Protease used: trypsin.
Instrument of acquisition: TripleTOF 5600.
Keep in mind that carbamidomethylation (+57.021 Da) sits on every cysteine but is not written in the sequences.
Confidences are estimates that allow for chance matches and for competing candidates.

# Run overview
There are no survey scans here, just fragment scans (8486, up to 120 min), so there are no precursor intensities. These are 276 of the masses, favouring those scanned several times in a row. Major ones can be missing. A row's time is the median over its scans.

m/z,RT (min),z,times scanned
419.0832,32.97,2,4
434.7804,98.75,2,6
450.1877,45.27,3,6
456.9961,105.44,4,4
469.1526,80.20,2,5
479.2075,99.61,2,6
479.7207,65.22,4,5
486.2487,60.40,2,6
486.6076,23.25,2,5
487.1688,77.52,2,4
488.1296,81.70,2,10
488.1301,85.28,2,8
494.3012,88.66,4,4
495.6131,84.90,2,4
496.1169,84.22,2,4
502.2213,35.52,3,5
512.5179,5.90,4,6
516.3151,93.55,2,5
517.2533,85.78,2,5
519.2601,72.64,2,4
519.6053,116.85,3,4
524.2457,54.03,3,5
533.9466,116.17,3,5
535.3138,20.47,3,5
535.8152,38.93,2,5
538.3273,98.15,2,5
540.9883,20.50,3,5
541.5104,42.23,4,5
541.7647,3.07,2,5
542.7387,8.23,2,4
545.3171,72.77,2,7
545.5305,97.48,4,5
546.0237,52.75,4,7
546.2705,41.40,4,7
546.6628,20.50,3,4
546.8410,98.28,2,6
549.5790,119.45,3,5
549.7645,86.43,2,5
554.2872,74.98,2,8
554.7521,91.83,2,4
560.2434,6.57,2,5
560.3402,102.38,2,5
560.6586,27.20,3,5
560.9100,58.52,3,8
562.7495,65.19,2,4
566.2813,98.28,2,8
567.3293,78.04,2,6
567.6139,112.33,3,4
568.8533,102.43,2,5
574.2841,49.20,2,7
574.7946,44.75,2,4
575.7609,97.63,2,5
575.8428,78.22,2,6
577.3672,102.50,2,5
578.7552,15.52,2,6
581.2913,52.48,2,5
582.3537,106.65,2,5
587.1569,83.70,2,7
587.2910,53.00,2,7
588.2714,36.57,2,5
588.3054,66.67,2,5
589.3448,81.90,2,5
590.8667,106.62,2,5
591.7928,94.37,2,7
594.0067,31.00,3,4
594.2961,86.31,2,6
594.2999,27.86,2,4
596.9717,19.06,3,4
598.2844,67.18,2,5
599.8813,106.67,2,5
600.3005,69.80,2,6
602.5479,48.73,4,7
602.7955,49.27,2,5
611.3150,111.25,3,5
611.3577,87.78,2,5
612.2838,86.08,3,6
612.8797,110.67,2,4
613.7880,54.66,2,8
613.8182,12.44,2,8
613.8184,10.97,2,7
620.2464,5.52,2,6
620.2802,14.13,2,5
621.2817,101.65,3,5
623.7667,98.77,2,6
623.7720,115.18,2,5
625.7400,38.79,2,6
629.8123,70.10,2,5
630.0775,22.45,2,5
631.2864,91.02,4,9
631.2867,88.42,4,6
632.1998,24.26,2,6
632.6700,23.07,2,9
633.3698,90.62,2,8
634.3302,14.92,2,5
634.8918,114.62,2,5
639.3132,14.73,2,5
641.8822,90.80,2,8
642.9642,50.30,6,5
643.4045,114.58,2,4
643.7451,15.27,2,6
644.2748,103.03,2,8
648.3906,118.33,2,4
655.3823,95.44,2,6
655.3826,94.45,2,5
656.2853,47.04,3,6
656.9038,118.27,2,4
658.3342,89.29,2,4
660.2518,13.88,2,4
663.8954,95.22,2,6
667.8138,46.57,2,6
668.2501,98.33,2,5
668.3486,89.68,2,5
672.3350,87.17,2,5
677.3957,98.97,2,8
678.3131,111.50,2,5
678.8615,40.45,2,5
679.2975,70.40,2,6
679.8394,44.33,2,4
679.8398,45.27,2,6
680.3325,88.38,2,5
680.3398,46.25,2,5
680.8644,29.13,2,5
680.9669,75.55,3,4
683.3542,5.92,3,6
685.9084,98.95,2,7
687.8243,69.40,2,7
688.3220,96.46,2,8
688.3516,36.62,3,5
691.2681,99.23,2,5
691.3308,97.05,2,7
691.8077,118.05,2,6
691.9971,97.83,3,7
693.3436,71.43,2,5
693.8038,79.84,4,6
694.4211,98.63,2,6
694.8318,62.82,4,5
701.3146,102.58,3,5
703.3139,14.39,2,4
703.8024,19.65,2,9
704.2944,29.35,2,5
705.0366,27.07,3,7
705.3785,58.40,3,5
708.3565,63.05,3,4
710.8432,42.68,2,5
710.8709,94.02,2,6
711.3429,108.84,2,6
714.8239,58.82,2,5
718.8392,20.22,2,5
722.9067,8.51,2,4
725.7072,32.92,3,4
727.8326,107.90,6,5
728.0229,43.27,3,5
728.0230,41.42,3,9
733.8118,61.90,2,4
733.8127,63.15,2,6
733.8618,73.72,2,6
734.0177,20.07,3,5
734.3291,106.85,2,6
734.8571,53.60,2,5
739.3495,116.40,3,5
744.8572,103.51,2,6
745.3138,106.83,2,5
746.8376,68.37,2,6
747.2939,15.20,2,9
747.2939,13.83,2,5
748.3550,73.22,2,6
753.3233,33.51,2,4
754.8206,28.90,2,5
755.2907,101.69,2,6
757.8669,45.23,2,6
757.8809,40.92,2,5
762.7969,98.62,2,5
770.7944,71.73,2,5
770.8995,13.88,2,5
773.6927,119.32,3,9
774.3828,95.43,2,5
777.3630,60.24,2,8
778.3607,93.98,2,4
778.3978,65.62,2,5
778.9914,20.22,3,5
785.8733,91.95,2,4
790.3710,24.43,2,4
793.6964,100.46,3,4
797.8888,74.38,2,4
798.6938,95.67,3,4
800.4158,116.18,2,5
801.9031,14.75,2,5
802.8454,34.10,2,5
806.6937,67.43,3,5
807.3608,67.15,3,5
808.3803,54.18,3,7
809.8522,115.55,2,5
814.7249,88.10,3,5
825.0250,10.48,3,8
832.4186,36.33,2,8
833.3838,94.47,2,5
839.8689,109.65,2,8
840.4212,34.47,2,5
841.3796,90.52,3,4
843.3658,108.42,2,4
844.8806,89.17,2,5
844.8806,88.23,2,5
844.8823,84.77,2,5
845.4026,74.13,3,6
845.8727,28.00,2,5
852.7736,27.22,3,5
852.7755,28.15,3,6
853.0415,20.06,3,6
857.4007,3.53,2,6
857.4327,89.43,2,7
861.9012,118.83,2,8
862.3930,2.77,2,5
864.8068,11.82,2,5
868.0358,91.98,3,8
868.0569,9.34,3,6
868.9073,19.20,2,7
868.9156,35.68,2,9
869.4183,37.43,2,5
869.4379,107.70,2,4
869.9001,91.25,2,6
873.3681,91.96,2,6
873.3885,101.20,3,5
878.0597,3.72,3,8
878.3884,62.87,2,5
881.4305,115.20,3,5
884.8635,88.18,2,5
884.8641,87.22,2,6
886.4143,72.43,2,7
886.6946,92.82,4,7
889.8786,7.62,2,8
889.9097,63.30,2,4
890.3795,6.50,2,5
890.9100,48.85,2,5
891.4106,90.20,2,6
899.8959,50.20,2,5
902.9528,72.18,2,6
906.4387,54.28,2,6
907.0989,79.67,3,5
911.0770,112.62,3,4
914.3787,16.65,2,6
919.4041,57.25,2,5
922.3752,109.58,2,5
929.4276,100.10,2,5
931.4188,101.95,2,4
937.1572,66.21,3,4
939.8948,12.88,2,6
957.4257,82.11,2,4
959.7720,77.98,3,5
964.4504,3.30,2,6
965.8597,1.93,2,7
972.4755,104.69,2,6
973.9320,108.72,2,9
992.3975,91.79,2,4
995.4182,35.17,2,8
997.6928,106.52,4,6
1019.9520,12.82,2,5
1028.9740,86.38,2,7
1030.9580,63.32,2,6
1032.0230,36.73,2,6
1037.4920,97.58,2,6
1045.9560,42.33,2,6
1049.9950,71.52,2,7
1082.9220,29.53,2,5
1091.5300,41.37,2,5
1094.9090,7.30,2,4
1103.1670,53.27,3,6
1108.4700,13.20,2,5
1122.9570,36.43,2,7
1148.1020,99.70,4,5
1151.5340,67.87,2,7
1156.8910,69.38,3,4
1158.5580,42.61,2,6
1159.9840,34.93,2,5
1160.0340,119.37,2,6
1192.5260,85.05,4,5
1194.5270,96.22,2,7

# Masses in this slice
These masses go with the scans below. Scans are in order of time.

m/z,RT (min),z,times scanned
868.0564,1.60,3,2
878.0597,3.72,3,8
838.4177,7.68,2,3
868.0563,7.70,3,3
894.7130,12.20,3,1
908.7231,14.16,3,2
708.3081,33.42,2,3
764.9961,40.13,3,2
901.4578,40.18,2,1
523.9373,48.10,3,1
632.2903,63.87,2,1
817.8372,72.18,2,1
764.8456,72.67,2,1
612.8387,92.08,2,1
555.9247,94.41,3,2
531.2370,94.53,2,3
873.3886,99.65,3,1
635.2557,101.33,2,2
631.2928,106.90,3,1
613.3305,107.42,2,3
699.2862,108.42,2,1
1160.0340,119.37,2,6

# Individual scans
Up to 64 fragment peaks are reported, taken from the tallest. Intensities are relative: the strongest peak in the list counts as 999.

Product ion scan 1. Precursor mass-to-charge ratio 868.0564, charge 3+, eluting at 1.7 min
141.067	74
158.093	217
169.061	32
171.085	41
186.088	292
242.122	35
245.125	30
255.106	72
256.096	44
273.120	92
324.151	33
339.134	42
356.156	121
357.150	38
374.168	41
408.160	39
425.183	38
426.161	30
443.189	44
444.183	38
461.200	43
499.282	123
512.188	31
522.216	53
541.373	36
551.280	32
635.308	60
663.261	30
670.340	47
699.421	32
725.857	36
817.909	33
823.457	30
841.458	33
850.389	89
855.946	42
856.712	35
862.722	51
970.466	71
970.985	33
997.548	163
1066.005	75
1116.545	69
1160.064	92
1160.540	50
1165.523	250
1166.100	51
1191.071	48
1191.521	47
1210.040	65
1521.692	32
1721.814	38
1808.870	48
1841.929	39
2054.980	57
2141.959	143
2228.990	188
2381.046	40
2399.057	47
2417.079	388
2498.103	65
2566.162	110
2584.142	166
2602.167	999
Leading candidate: NASTSSDMSSLASQGT[Phospho]PSNSAPLRR
Confidence in the match: 75%
Next best: NASTSSDMSSLAS[Phospho]QGTPSNSAPLRR (25%)
Too few site-determining ions to place the modification firmly.
Matched peaks under the best match:
- 158.093: a2
- 169.061: b2-NH3
- 186.088: b2
- 245.125: a3
- 255.106: b3-H2O
- 256.096: b3-NH3
- 273.120: b3
- 356.156: b4-H2O
- 374.168: b4
- 443.189: b5-H2O
- 461.200: b5
- 499.282: y9++
- 663.261: b7
- 699.421: y6
- 725.857: y13++
- 817.909: y15++
- 855.946: y17-H3PO4++
- 970.466: y18++
- 997.548: y9
- 1066.005: y21-H3PO4++
- 1116.545: y22-H3PO4++
- 1160.064: y23-H3PO4++
- 1160.540: y10-H2O
- 1165.523: y22++
- 1521.692: y14
- 1721.814: y16
- 1808.870: y17
- 1841.929: y18-H3PO4
- 2141.959: y20
- 2228.990: y21
- 2399.057: y23-H2O
- 2417.079: y23
- 2602.167: precursor

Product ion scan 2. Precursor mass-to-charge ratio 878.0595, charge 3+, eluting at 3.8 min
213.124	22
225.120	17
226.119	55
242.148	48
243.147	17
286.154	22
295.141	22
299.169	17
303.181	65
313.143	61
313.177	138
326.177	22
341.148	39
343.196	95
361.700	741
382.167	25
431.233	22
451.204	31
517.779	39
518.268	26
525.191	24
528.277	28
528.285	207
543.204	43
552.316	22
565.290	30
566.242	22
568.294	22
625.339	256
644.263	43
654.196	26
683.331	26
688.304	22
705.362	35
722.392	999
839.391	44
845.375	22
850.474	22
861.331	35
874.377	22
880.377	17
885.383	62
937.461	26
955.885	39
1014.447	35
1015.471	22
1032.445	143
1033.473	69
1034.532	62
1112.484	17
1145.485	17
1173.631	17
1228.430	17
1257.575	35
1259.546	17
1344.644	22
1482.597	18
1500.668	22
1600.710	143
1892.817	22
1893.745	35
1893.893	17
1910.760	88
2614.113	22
Leading candidate: IQTPQDSDFPQSSS[Phospho]PSQPPPQQR
Confidence in the match: 55%
Next best: IQTPQDSDFPQSS[Phospho]SPSQPPPQQR (30%); IQTPQDSDFPQS[Phospho]SSPSQPPPQQR (10%)
Too few site-determining ions to place the modification firmly.
Matched peaks under the best match:
- 225.120: b2-NH3
- 226.119: int PQ
- 242.148: b2
- 286.154: y2-NH3
- 303.181: y2
- 313.177: y5++
- 326.177: b3-NH3
- 343.196: b3
- 361.700: y6++
- 431.233: y3
- 517.779: y9++
- 528.285: y4
- 543.204: int PQDSD
- 625.339: y5
- 683.331: b6
- 688.304: y12++
- 705.362: y6-NH3
- 722.392: y6
- 874.377: y15++
- 885.383: b8
- 1014.447: b9-H2O
- 1032.445: b9
- 1034.532: y9
- 1112.484: b10-NH3
- 1145.485: y20++
- 1257.575: b11
- 1500.668: b14-H3PO4
- 1600.710: y14
- 1893.745: b17-NH3
- 1910.760: b17

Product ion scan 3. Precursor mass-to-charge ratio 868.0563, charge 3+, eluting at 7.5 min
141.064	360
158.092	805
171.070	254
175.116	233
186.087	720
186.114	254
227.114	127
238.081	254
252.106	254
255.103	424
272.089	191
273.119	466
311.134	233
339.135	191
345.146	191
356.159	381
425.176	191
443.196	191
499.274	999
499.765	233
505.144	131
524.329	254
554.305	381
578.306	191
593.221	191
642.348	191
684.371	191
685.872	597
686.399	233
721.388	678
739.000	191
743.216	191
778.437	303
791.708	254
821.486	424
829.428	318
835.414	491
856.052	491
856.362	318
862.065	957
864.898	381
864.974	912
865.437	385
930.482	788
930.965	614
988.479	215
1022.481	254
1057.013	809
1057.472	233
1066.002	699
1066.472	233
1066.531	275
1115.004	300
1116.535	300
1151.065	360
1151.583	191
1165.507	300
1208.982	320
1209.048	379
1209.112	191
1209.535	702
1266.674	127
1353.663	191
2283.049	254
Leading candidate: NASTSS[Phospho]DMSSLASQGTPSNSAPLRR
Confidence in the match: 70%
Next best: NASTSSDMS[Phospho]SLASQGTPSNSAPLRR (10%); NASTS[Phospho]SDMSSLASQGTPSNSAPLRR (5%); NASTSSDMSS[Phospho]LASQGTPSNSAPLRR (5%)
Too few site-determining ions to place the modification firmly.
Matched peaks under the best match:
- 158.092: a2
- 175.116: y1
- 186.087: b2
- 273.119: b3
- 356.159: b4-H2O
- 443.196: b5-H2O
- 499.274: y9++
- 524.329: y4-NH3
- 578.306: y11++
- 642.348: y12++
- 685.872: y13++
- 721.388: y14++
- 743.216: b7
- 835.414: precursor-H3PO4+++
- 862.065: precursor-H2O+++
- 930.482: y18++
- 1022.481: y20-H3PO4++
- 1066.002: y21-H3PO4++
- 1115.004: y21++
- 1116.535: y22-H3PO4++
- 1165.507: y22++
- 1209.048: y23++
- 1266.674: y12-NH3
- 1353.663: y13-NH3

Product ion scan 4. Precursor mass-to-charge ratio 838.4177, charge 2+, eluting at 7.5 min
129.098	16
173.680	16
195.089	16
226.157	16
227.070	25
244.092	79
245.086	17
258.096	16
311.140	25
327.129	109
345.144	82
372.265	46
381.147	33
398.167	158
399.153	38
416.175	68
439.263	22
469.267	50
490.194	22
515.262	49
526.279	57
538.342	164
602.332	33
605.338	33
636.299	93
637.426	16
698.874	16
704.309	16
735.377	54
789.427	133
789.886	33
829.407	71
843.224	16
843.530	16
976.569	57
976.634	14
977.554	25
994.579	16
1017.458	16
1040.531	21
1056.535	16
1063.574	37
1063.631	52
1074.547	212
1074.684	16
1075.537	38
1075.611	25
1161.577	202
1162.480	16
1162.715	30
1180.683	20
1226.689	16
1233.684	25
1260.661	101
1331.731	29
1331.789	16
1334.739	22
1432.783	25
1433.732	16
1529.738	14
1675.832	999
Leading candidate: DQTAVSPLEVPS[Phospho]PKK
Confidence in the match: 99%
Next best: none
Matched peaks:
- 227.070: b2-NH3
- 244.092: b2
- 327.129: b3-H2O
- 345.144: b3
- 372.265: y3
- 398.167: b4-H2O
- 399.153: b4-NH3
- 416.175: b4
- 538.342: y5-H3PO4
- 735.377: y6
- 789.427: precursor-H3PO4++
- 829.407: precursor-H2O++
- 976.569: y9-H3PO4
- 1040.531: b10
- 1056.535: y9-H2O
- 1063.631: y10-H3PO4
- 1074.547: y9
- 1161.577: y10
- 1260.661: y11
- 1529.738: b14
- 1675.832: precursor

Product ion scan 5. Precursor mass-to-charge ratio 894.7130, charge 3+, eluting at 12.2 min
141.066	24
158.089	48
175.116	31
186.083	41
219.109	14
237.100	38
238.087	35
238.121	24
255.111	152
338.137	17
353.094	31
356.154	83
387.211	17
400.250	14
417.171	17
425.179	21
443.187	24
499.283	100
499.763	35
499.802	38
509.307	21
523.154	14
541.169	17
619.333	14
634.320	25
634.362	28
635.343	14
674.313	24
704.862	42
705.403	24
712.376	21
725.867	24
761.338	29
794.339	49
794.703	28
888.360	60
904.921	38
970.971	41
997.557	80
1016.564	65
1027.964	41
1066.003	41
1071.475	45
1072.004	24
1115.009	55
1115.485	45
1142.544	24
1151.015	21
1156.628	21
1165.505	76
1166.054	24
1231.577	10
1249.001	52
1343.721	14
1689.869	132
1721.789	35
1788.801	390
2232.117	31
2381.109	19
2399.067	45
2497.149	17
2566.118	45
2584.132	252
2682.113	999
Leading candidate: NAS[Phospho]TSSDMSSLASQGT[Phospho]PSNSAPLRR
Confidence in the match: 55%
Next best: NAS[Phospho]TSSDMSSLAS[Phospho]QGTPSNSAPLRR (20%); none of these (25%)
Too few site-determining ions to place the modification firmly.
Matched peaks under the best match:
- 158.089: a2
- 175.116: y1
- 186.083: b2
- 255.111: b3-H3PO4
- 356.154: b4-H3PO4
- 443.187: b5-H3PO4
- 499.283: y9++
- 523.154: b5-H2O
- 541.169: b5
- 712.376: y14-H3PO4++
- 904.921: y17++
- 997.557: y9
- 1027.964: y19++
- 1066.003: y21-H3PO4++
- 1071.475: y20++
- 1115.009: y21++
- 1165.505: y22++
- 1249.001: y23++
- 1721.789: y16
- 2399.067: y23-H3PO4
- 2682.113: precursor

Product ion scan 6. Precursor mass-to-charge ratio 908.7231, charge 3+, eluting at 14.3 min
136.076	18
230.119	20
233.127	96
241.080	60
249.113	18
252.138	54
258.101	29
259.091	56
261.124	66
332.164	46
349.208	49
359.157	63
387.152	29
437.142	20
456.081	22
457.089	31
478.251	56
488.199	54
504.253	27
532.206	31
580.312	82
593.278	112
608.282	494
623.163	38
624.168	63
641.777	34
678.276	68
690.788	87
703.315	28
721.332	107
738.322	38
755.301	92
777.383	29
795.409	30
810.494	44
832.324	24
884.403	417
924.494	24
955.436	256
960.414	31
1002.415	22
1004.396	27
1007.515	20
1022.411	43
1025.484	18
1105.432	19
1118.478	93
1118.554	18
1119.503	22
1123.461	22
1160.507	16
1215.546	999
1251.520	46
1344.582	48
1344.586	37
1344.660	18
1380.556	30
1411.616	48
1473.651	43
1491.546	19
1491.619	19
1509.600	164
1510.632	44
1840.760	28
Leading candidate: T[Phospho]PASLQSQETQEEPYAYQDETTK
Confidence in the match: 90%
Next best: TPAS[Phospho]LQSQETQEEPYAYQDETTK (10%)
Too few site-determining ions to place the modification firmly.
Matched peaks under the best match:
- 136.076: imm(Y)
- 233.127: int PY-CO
- 241.080: int EE-H2O
- 252.138: b3-H3PO4
- 259.091: int EE
- 261.124: int PY
- 349.208: y3
- 359.157: int QET
- 387.152: int QEE
- 437.142: b4
- 478.251: y4
- 488.199: int ETQE
- 580.312: b6-H3PO4
- 593.278: y5
- 608.282: y10++
- 678.276: b6
- 703.315: y6-H2O
- 721.332: y6
- 795.409: b8-H3PO4
- 884.403: y7
- 955.436: y8
- 1004.396: b9-H2O
- 1022.411: b9
- 1025.484: b10-H3PO4
- 1118.478: y9
- 1123.461: b10
- 1215.546: y10
- 1251.520: b11
- 1344.586: y11
- 1380.556: b12
- 1411.616: b13-H3PO4
- 1473.651: y12
- 1491.619: b13-H2O
- 1509.600: b13
- 1840.760: b16

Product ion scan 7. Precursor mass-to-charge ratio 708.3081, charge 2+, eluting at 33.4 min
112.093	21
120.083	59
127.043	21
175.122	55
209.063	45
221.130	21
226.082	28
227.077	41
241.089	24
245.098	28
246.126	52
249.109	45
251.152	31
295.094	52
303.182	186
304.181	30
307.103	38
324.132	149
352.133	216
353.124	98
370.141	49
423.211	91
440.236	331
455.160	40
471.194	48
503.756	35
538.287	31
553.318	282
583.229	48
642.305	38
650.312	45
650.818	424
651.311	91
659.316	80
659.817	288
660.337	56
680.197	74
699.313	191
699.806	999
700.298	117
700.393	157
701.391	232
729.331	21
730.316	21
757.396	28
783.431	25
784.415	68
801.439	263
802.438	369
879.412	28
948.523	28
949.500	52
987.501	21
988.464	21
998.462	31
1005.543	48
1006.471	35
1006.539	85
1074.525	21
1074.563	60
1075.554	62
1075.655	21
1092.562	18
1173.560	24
Leading candidate: ENS[Phospho]GFTFLHQR
Confidence in the match: 99%
Next best: none
Matched peaks:
- 120.083: imm(F)
- 175.122: y1
- 226.082: b2-H2O
- 251.152: int LH
- 303.182: y2
- 370.141: b4-H3PO4
- 423.211: y3-NH3
- 440.236: y3
- 553.318: y4
- 659.316: precursor-H3PO4++
- 699.313: precursor-H2O++
- 699.806: precursor-NH3++
- 700.393: y5
- 783.431: y6-H2O
- 784.415: y6-NH3
- 801.439: y6
- 948.523: y7
- 987.501: y8-H2O
- 1005.543: y8
- 1074.563: y9-H3PO4

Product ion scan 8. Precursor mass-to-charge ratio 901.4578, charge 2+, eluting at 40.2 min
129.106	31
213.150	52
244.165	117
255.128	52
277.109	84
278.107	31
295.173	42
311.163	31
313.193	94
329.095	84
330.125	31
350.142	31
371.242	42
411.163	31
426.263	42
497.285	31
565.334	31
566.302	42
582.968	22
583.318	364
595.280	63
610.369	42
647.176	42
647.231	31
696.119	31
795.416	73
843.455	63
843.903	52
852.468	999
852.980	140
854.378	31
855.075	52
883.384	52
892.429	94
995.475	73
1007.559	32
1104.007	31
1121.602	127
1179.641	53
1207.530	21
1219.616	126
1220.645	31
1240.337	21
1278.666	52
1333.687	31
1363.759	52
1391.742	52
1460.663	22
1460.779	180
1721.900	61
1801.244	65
Leading candidate: RTLPDPDAEVIALS[Phospho]PK
Confidence in the match: 90%
Next best: none
Matched peaks:
- 244.165: y2
- 371.242: b3
- 411.163: y3
- 583.318: b5
- 595.280: y5
- 852.468: precursor-H3PO4++
- 995.475: b9
- 1278.666: b12
- 1333.687: y13-H3PO4
- 1363.759: a13
- 1391.742: b13
- 1460.779: b14-H3PO4

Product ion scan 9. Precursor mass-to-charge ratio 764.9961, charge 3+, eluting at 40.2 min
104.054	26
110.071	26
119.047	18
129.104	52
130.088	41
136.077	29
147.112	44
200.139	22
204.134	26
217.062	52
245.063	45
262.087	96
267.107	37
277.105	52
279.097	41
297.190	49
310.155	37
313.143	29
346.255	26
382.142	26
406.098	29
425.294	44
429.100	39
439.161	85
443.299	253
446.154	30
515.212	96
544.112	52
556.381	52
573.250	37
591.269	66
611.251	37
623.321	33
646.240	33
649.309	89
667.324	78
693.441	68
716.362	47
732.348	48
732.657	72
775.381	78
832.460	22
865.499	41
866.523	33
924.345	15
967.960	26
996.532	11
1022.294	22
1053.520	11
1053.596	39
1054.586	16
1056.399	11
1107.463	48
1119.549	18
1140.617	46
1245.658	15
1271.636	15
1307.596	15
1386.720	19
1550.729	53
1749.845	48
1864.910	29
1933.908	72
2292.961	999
Leading candidate: M[Oxidation]NS[Phospho]DSIYDMSGMTAHLPAKK
Confidence in the match: 90%
Next best: M[Oxidation]NSDS[Phospho]IYDMSGMTAHLPAKK (5%)
Too few site-determining ions to place the modification firmly.
Matched peaks under the best match:
- 104.054: imm(M)
- 110.071: imm(H)
- 129.104: y1-H2O
- 130.088: y1-NH3
- 136.077: imm(Y)
- 147.112: y1
- 245.063: b2-NH3
- 262.087: b2
- 297.190: int PAK
- 443.299: y4
- 544.112: b4
- 556.381: y5
- 646.240: b6-H3PO4
- 693.441: y6
- 732.348: precursor-H3PO4+++
- 775.381: y14++
- 924.345: b8-H3PO4
- 1053.596: y10
- 1140.617: y11
- 1271.636: y12
- 1749.845: y16
- 1864.910: y17
- 1933.908: y18-H3PO4
- 2292.961: precursor

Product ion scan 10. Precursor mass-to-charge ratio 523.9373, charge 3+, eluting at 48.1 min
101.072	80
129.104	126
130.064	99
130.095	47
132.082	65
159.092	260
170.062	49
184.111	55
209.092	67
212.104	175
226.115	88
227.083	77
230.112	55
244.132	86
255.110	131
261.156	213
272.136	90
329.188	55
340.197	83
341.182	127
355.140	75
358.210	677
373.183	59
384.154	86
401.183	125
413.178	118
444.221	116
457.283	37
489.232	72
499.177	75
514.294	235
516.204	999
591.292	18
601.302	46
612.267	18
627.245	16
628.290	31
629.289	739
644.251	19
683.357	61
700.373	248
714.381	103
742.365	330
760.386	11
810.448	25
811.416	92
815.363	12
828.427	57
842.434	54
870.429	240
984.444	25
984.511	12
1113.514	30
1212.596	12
Leading candidate: DREDILQWGVPNK
Confidence in the match: 99%
Next best: none
Matched peaks:
- 101.072: imm(Q)
- 159.092: imm(W)
- 212.104: int PN
- 244.132: y2-NH3
- 255.110: b2-NH3
- 261.156: y2
- 272.136: b2
- 340.197: y3-H2O
- 341.182: y3-NH3
- 358.210: y3
- 373.183: a3
- 384.154: b3-NH3
- 401.183: b3
- 457.283: y4
- 499.177: b4-NH3
- 514.294: y5
- 516.204: b4
- 612.267: b5-NH3
- 629.289: b5
- 683.357: y6-NH3
- 700.373: y6
- 714.381: a6
- 742.365: b6
- 811.416: y7-NH3
- 828.427: y7
- 842.434: a7
- 870.429: b7
- 1113.514: b9
- 1212.596: b10

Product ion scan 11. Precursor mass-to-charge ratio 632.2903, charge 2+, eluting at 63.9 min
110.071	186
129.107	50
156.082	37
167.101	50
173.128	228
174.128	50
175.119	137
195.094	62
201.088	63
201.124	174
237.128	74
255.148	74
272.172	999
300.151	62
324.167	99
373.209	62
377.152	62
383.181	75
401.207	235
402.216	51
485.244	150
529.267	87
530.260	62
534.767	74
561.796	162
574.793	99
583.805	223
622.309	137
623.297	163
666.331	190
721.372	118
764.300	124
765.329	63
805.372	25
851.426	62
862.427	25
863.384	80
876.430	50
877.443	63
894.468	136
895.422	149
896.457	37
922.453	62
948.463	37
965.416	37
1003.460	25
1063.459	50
Leading candidate: SLAEVHSTS[Phospho]PR
Confidence in the match: 85%
Next best: SLAEVHS[Phospho]TSPR (10%)
Too few site-determining ions to place the modification firmly.
Matched peaks under the best match:
- 110.071: imm(H)
- 173.128: a2
- 175.119: y1
- 201.088: int AE
- 201.124: b2
- 255.148: y2-NH3
- 272.172: y2
- 324.167: int VHS
- 373.209: a4
- 401.207: b4
- 529.267: y5-H3PO4
- 666.331: y6-H3PO4
- 764.300: y6
- 863.384: y7
- 1063.459: y9

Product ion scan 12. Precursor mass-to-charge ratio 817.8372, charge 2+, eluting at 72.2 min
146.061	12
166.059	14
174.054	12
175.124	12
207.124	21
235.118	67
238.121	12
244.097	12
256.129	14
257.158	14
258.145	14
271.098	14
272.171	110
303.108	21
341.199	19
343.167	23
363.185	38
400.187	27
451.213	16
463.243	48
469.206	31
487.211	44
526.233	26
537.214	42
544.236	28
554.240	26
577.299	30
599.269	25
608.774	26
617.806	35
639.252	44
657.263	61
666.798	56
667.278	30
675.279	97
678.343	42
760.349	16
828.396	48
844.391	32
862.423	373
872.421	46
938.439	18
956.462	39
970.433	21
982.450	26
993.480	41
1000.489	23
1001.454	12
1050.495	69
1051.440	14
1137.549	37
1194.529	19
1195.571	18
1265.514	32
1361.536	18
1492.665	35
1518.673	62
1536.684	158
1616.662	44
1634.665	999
Leading candidate: SSVS[Phospho]GSGMPSTNSTQK
Confidence in the match: 90%
Next best: none
Matched peaks:
- 256.129: b3-H2O
- 258.145: y2-NH3
- 343.167: b4-H3PO4
- 400.187: b5-H3PO4
- 463.243: y4
- 487.211: b6-H3PO4
- 544.236: b7-H3PO4
- 577.299: y5
- 675.279: b8-H3PO4
- 678.343: y6
- 862.423: y8
- 993.480: y9
- 1050.495: y10
- 1194.529: y12
- 1361.536: y13
- 1634.665: precursor

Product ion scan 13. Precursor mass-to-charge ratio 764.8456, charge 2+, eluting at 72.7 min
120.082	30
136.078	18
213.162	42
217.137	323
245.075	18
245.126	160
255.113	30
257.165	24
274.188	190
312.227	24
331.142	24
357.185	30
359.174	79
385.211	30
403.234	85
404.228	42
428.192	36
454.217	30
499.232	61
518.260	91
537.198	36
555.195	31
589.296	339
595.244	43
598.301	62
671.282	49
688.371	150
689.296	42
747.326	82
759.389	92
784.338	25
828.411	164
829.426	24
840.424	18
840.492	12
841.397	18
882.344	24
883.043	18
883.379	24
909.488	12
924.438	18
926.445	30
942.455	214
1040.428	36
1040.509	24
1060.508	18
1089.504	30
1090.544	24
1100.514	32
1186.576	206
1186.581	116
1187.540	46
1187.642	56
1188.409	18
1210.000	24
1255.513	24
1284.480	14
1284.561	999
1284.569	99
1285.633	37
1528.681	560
Leading candidate: MIPFNS[Phospho]AVAEDVR
Confidence in the match: 99%
Next best: none
Matched peaks:
- 120.082: imm(F)
- 217.137: a2
- 257.165: y2-NH3
- 274.188: y2
- 359.174: int PFN
- 518.260: y4
- 589.296: y5
- 688.371: y6
- 759.389: y7
- 828.411: y8-H3PO4
- 942.455: y9-H3PO4
- 1040.428: y9
- 1186.581: y11-H3PO4
- 1255.513: b11
- 1284.561: y11
- 1528.681: precursor

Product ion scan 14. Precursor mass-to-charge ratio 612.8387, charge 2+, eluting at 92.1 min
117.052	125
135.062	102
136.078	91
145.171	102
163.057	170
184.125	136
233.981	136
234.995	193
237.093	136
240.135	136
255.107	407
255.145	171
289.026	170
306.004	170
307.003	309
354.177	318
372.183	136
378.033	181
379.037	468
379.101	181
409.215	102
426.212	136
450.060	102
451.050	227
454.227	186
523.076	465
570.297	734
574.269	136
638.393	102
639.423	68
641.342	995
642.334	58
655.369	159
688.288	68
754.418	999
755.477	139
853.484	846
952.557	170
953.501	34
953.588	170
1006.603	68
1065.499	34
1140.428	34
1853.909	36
Leading candidate: NGTVVLAPSNPR
Confidence in the match: 99%
Next best: none
Matched peaks:
- 255.107: b3-H2O
- 255.145: y2-NH3
- 354.177: b4-H2O
- 372.183: b4
- 454.227: b5-NH3
- 570.297: y5
- 641.342: y6
- 655.369: b7
- 754.418: y7
- 853.484: y8
- 952.557: y9
- 953.501: b10

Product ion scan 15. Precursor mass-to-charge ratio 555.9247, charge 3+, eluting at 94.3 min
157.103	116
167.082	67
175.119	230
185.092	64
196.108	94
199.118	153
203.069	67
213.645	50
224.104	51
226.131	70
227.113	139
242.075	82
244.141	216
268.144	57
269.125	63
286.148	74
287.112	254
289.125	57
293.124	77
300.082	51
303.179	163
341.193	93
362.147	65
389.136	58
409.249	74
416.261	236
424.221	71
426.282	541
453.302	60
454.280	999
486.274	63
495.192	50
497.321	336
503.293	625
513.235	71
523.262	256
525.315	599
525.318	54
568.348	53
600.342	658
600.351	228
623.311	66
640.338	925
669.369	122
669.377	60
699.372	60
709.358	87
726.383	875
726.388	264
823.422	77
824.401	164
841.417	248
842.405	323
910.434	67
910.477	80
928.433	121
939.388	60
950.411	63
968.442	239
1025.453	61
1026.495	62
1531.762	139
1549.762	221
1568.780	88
Leading candidate: RSPLADSDGS[Phospho]PSLQR
Confidence in the match: 99%
Next best: none
Matched peaks:
- 167.082: int SP-H2O
- 175.119: y1
- 185.092: int SP
- 226.131: b2-H2O
- 227.113: b2-NH3
- 244.141: b2
- 286.148: y2-NH3
- 303.179: y2
- 341.193: b3
- 416.261: y3
- 426.282: a4
- 454.280: b4
- 486.274: y4-NH3
- 497.321: a5
- 503.293: y4
- 523.262: precursor-H3PO4+++
- 525.315: b5
- 600.342: y5
- 623.311: b6-NH3
- 640.338: b6
- 669.369: y6-H3PO4
- 709.358: b7-H2O
- 726.388: y7-H3PO4
- 824.401: b8-H2O
- 841.417: y8-H3PO4
- 842.405: b8
- 928.433: y9-H3PO4
- 939.388: y8
- 968.442: b10-H3PO4

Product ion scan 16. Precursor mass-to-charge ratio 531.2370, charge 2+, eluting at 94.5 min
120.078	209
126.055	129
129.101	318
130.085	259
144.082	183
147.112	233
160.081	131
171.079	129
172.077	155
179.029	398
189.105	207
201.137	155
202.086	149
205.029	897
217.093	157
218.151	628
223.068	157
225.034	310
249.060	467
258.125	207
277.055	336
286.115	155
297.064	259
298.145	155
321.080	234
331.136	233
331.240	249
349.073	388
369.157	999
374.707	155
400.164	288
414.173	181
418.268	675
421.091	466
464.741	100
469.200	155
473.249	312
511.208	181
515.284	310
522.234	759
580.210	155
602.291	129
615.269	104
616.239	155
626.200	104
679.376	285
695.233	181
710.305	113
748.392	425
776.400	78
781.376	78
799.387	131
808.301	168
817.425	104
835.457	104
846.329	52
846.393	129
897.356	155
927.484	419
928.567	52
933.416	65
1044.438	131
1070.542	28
Leading candidate: QSS[Phospho]FNSLAK
Confidence in the match: 90%
Next best: QS[Phospho]SFNSLAK (10%)
Too few site-determining ions to place the modification firmly.
Matched peaks under the best match:
- 120.078: imm(F)
- 130.085: y1-NH3
- 147.112: y1
- 218.151: y2
- 331.240: y3
- 374.707: y7-H3PO4++
- 418.268: y4
- 515.284: y5-NH3
- 522.234: precursor-H2O++
- 626.200: b5-H2O
- 679.376: y6
- 748.392: y7-H3PO4
- 897.356: b8-H2O
- 933.416: y8

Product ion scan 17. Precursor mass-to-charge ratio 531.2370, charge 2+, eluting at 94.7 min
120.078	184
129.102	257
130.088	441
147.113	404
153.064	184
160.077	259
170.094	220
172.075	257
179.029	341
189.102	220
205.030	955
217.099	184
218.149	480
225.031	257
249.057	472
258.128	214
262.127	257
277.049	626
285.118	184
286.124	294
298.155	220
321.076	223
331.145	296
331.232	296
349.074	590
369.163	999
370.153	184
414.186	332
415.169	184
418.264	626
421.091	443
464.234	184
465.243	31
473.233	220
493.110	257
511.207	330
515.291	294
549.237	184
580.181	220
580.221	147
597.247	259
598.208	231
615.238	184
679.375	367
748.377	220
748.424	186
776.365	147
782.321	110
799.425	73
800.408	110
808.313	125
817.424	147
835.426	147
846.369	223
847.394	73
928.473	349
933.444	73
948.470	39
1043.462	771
Same precursor as scan 16 and at about the same time. The peaks in common include that scan's y1, y2, y3, y4 and y6.
Leading candidate: QSS[Phospho]FNSLAK
Confidence in the match: 75%
Next best: QS[Phospho]SFNSLAK (25%)
Too few site-determining ions to place the modification firmly.
Matched peaks under the best match:
- 120.078: imm(F)
- 129.102: y1-H2O
- 130.088: y1-NH3
- 147.113: y1
- 218.149: y2
- 285.118: b3-H3PO4
- 331.232: y3
- 418.264: y4
- 679.375: y6
- 835.426: y8-H3PO4
- 846.369: y7

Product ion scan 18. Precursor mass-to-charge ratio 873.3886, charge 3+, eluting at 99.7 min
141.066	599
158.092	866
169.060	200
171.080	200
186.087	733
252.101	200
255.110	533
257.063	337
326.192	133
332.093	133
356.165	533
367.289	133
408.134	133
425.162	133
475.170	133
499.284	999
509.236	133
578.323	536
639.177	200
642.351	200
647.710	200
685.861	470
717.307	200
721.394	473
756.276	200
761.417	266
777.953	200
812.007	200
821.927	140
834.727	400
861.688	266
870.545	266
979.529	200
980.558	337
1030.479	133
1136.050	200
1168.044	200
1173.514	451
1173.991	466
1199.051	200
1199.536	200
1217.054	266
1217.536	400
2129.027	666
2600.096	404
Leading candidate: NASTSSDM[Oxidation]S[Phospho]SLASQGTPSNSAPLRR
Confidence in the match: 25%
Next best: NASTSS[Phospho]DM[Oxidation]SSLASQGTPSNSAPLRR (20%); NASTSSDM[Oxidation]SS[Phospho]LASQGTPSNSAPLRR (20%); NASTS[Phospho]SDM[Oxidation]SSLASQGTPSNSAPLRR (10%); none of these (25%)
Too few site-determining ions to place the modification firmly.
Matched peaks under the best match:
- 158.092: a2
- 169.060: b2-NH3
- 186.087: b2
- 255.110: b3-H2O
- 356.165: b4-H2O
- 499.284: y9++
- 578.323: y11++
- 642.351: y12++
- 685.861: y13++
- 721.394: y14++
- 979.529: y9-H2O
- 1030.479: y20-H3PO4++
- 1168.044: y23-H3PO4++
- 1173.514: y22++
- 1217.054: y23++

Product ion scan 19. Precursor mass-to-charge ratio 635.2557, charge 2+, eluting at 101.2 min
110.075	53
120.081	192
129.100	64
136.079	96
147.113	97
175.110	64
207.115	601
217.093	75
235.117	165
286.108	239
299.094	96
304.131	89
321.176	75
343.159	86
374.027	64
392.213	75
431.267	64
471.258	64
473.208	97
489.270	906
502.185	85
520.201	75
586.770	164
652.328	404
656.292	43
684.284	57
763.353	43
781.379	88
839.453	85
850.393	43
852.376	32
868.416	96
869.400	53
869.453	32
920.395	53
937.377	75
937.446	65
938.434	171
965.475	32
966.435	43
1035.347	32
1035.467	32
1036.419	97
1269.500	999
Leading candidate: S[Phospho]FSSEYPASSK
Confidence in the match: 75%
Next best: SFS[Phospho]SEYPASSK (25%)
Too few site-determining ions to place the modification firmly.
Matched peaks under the best match:
- 120.081: imm(F)
- 147.113: y1
- 304.131: b3-H3PO4
- 321.176: y3
- 392.213: y4
- 471.258: y5-H2O
- 489.270: y5
- 520.201: b5-H3PO4
- 652.328: y6
- 763.353: y7-H2O
- 781.379: y7
- 850.393: y8-H2O
- 868.416: y8
- 1269.500: precursor

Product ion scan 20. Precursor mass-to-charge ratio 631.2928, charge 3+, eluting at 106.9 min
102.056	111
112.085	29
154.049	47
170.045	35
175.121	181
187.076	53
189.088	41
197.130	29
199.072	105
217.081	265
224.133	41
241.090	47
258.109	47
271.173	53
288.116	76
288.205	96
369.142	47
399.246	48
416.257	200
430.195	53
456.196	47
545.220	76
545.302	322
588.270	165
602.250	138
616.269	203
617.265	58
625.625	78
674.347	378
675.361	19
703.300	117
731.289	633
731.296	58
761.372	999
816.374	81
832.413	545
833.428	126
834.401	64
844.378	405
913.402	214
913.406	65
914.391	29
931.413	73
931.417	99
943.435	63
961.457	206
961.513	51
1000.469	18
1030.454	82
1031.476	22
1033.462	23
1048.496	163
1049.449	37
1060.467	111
Leading candidate: N[Deamidated]SRGEGEISEASEEQIR
Confidence in the match: 95%
Next best: none
Matched peaks:
- 102.056: imm(E)
- 112.085: imm(R-NH3)
- 175.121: y1
- 189.088: int SE-CO
- 199.072: int SE-H2O
- 217.081: int SE
- 258.109: int EQ
- 271.173: y2-NH3
- 288.116: int SEA
- 288.205: y2
- 416.257: y3
- 545.302: y4
- 602.250: b6
- 625.625: precursor-NH3+++
- 674.347: y5
- 703.300: a7
- 731.296: b7
- 761.372: y6
- 832.413: y7
- 844.378: b8
- 913.402: b9-H2O
- 914.391: b9-NH3
- 931.413: b9
- 943.435: y8-H2O
- 961.457: y8
- 1031.476: y9-NH3
- 1048.496: y9
- 1060.467: b10

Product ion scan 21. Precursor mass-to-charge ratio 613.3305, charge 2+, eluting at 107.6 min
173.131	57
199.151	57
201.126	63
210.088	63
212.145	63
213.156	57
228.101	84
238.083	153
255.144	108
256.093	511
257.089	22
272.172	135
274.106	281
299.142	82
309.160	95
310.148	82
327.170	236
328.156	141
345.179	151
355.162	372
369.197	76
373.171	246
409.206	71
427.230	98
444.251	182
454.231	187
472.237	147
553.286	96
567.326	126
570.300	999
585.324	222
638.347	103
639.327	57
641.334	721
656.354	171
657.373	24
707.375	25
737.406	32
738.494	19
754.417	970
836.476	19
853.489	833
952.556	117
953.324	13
Against scan 14, the neutral mass is about 0.98 Da heavier. Recurring here: scan 14's y5, y6, y7, y8 and y9. Shifted by that mass: that scan's b4 to 373.171, b7 to 656.354.
Leading candidate: N[Deamidated]GTVVLAPSNPR
Confidence in the match: 98%
Next best: none
Matched peaks:
- 255.144: y2-NH3
- 256.093: b3-H2O
- 272.172: y2
- 274.106: b3
- 345.179: a4
- 355.162: b4-H2O
- 369.197: y7-NH3++
- 373.171: b4
- 454.231: b5-H2O
- 472.237: b5
- 570.300: y5
- 585.324: b6
- 638.347: b7-H2O
- 639.327: b7-NH3
- 641.334: y6
- 656.354: b7
- 754.417: y7
- 853.489: y8
- 952.556: y9

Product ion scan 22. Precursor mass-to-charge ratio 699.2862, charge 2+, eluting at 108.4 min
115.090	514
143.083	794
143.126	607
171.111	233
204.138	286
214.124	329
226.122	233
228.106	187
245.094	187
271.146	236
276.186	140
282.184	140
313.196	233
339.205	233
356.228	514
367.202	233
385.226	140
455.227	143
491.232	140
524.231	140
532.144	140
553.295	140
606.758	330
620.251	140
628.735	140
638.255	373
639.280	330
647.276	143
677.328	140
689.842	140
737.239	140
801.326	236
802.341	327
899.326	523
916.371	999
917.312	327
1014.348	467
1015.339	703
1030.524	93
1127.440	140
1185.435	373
Leading candidate: AAAGIDYDS[Phospho]SYGK
Confidence in the match: 35%
Next best: AAAGIDY[Phospho]DSSYGK (30%); AAAGIDYDSS[Phospho]YGK (25%)
Too few site-determining ions to place the modification firmly.
Matched peaks under the best match:
- 143.083: b2
- 204.138: y2
- 214.124: b3
- 271.146: b4
- 367.202: y3
- 899.326: y7
- 916.371: y8-H3PO4
- 1014.348: y8
- 1127.440: y9

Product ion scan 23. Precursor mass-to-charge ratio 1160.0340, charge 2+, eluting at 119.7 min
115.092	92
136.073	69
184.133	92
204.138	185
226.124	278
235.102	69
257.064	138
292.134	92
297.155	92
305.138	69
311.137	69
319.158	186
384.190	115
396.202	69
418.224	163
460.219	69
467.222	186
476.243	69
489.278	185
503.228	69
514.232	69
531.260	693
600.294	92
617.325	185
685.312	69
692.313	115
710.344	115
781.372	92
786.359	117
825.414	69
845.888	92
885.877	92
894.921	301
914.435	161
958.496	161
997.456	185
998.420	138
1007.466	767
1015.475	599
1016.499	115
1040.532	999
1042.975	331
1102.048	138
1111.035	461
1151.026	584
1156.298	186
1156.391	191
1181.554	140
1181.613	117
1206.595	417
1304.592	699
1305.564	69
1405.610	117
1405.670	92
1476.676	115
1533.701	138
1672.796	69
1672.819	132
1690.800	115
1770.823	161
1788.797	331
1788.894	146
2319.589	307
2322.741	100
Leading candidate: YAAPQPGTGATPS[Phospho]PPTQQAVDGK
Confidence in the match: 99%
Next best: none
Matched peaks:
- 204.138: y2
- 297.155: int APQ
- 319.158: y3
- 418.224: y4
- 514.232: b5-NH3
- 531.260: b5
- 600.294: y6-NH3
- 617.325: y6
- 894.921: y18++
- 914.435: b10
- 958.496: y20-H3PO4++
- 997.456: b11-H2O
- 1007.466: y20++
- 1015.475: b11
- 1040.532: y10
- 1042.975: y21++
- 1111.035: precursor-H3PO4++
- 1151.026: precursor-H2O++
- 1181.554: b13-H3PO4
- 1206.595: y12-H3PO4
- 1304.592: y12
- 1405.610: y13
- 1476.676: y14
- 1533.701: y15
- 1770.823: y18-H2O
- 1788.797: y18

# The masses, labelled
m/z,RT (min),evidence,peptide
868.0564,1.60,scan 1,NASTSSDMSSLASQGT[Phospho]PSNSAPLRR (site uncertain)
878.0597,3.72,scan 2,IQTPQDSDFPQSSS[Phospho]PSQPPPQQR (site uncertain)
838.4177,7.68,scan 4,DQTAVSPLEVPS[Phospho]PKK
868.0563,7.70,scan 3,NASTSS[Phospho]DMSSLASQGTPSNSAPLRR (site uncertain)
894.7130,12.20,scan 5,NAS[Phospho]TSSDMSSLASQGT[Phospho]PSNSAPLRR (uncertain)
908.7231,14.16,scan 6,T[Phospho]PASLQSQETQEEPYAYQDETTK (site uncertain)
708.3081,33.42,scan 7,ENS[Phospho]GFTFLHQR
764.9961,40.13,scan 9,M[Oxidation]NS[Phospho]DSIYDMSGMTAHLPAKK (site uncertain)
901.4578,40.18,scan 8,RTLPDPDAEVIALS[Phospho]PK
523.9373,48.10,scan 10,DREDILQWGVPNK
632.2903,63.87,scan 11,SLAEVHSTS[Phospho]PR (site uncertain)
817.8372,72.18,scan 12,SSVS[Phospho]GSGMPSTNSTQK
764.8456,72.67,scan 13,MIPFNS[Phospho]AVAEDVR
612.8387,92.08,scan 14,NGTVVLAPSNPR
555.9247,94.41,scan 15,RSPLADSDGS[Phospho]PSLQR
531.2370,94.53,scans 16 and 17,QSS[Phospho]FNSLAK (site uncertain)
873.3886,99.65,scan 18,NASTSSDM[Oxidation]S[Phospho]SLASQGTPSNSAPLRR (only a guess)
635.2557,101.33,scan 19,S[Phospho]FSSEYPASSK (site uncertain)
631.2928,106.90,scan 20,N[Deamidated]SRGEGEISEASEEQIR
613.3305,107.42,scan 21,N[Deamidated]GTVVLAPSNPR
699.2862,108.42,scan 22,AAAGIDYDS[Phospho]SYGK (site uncertain)
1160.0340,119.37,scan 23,YAAPQPGTGATPS[Phospho]PPTQQAVDGK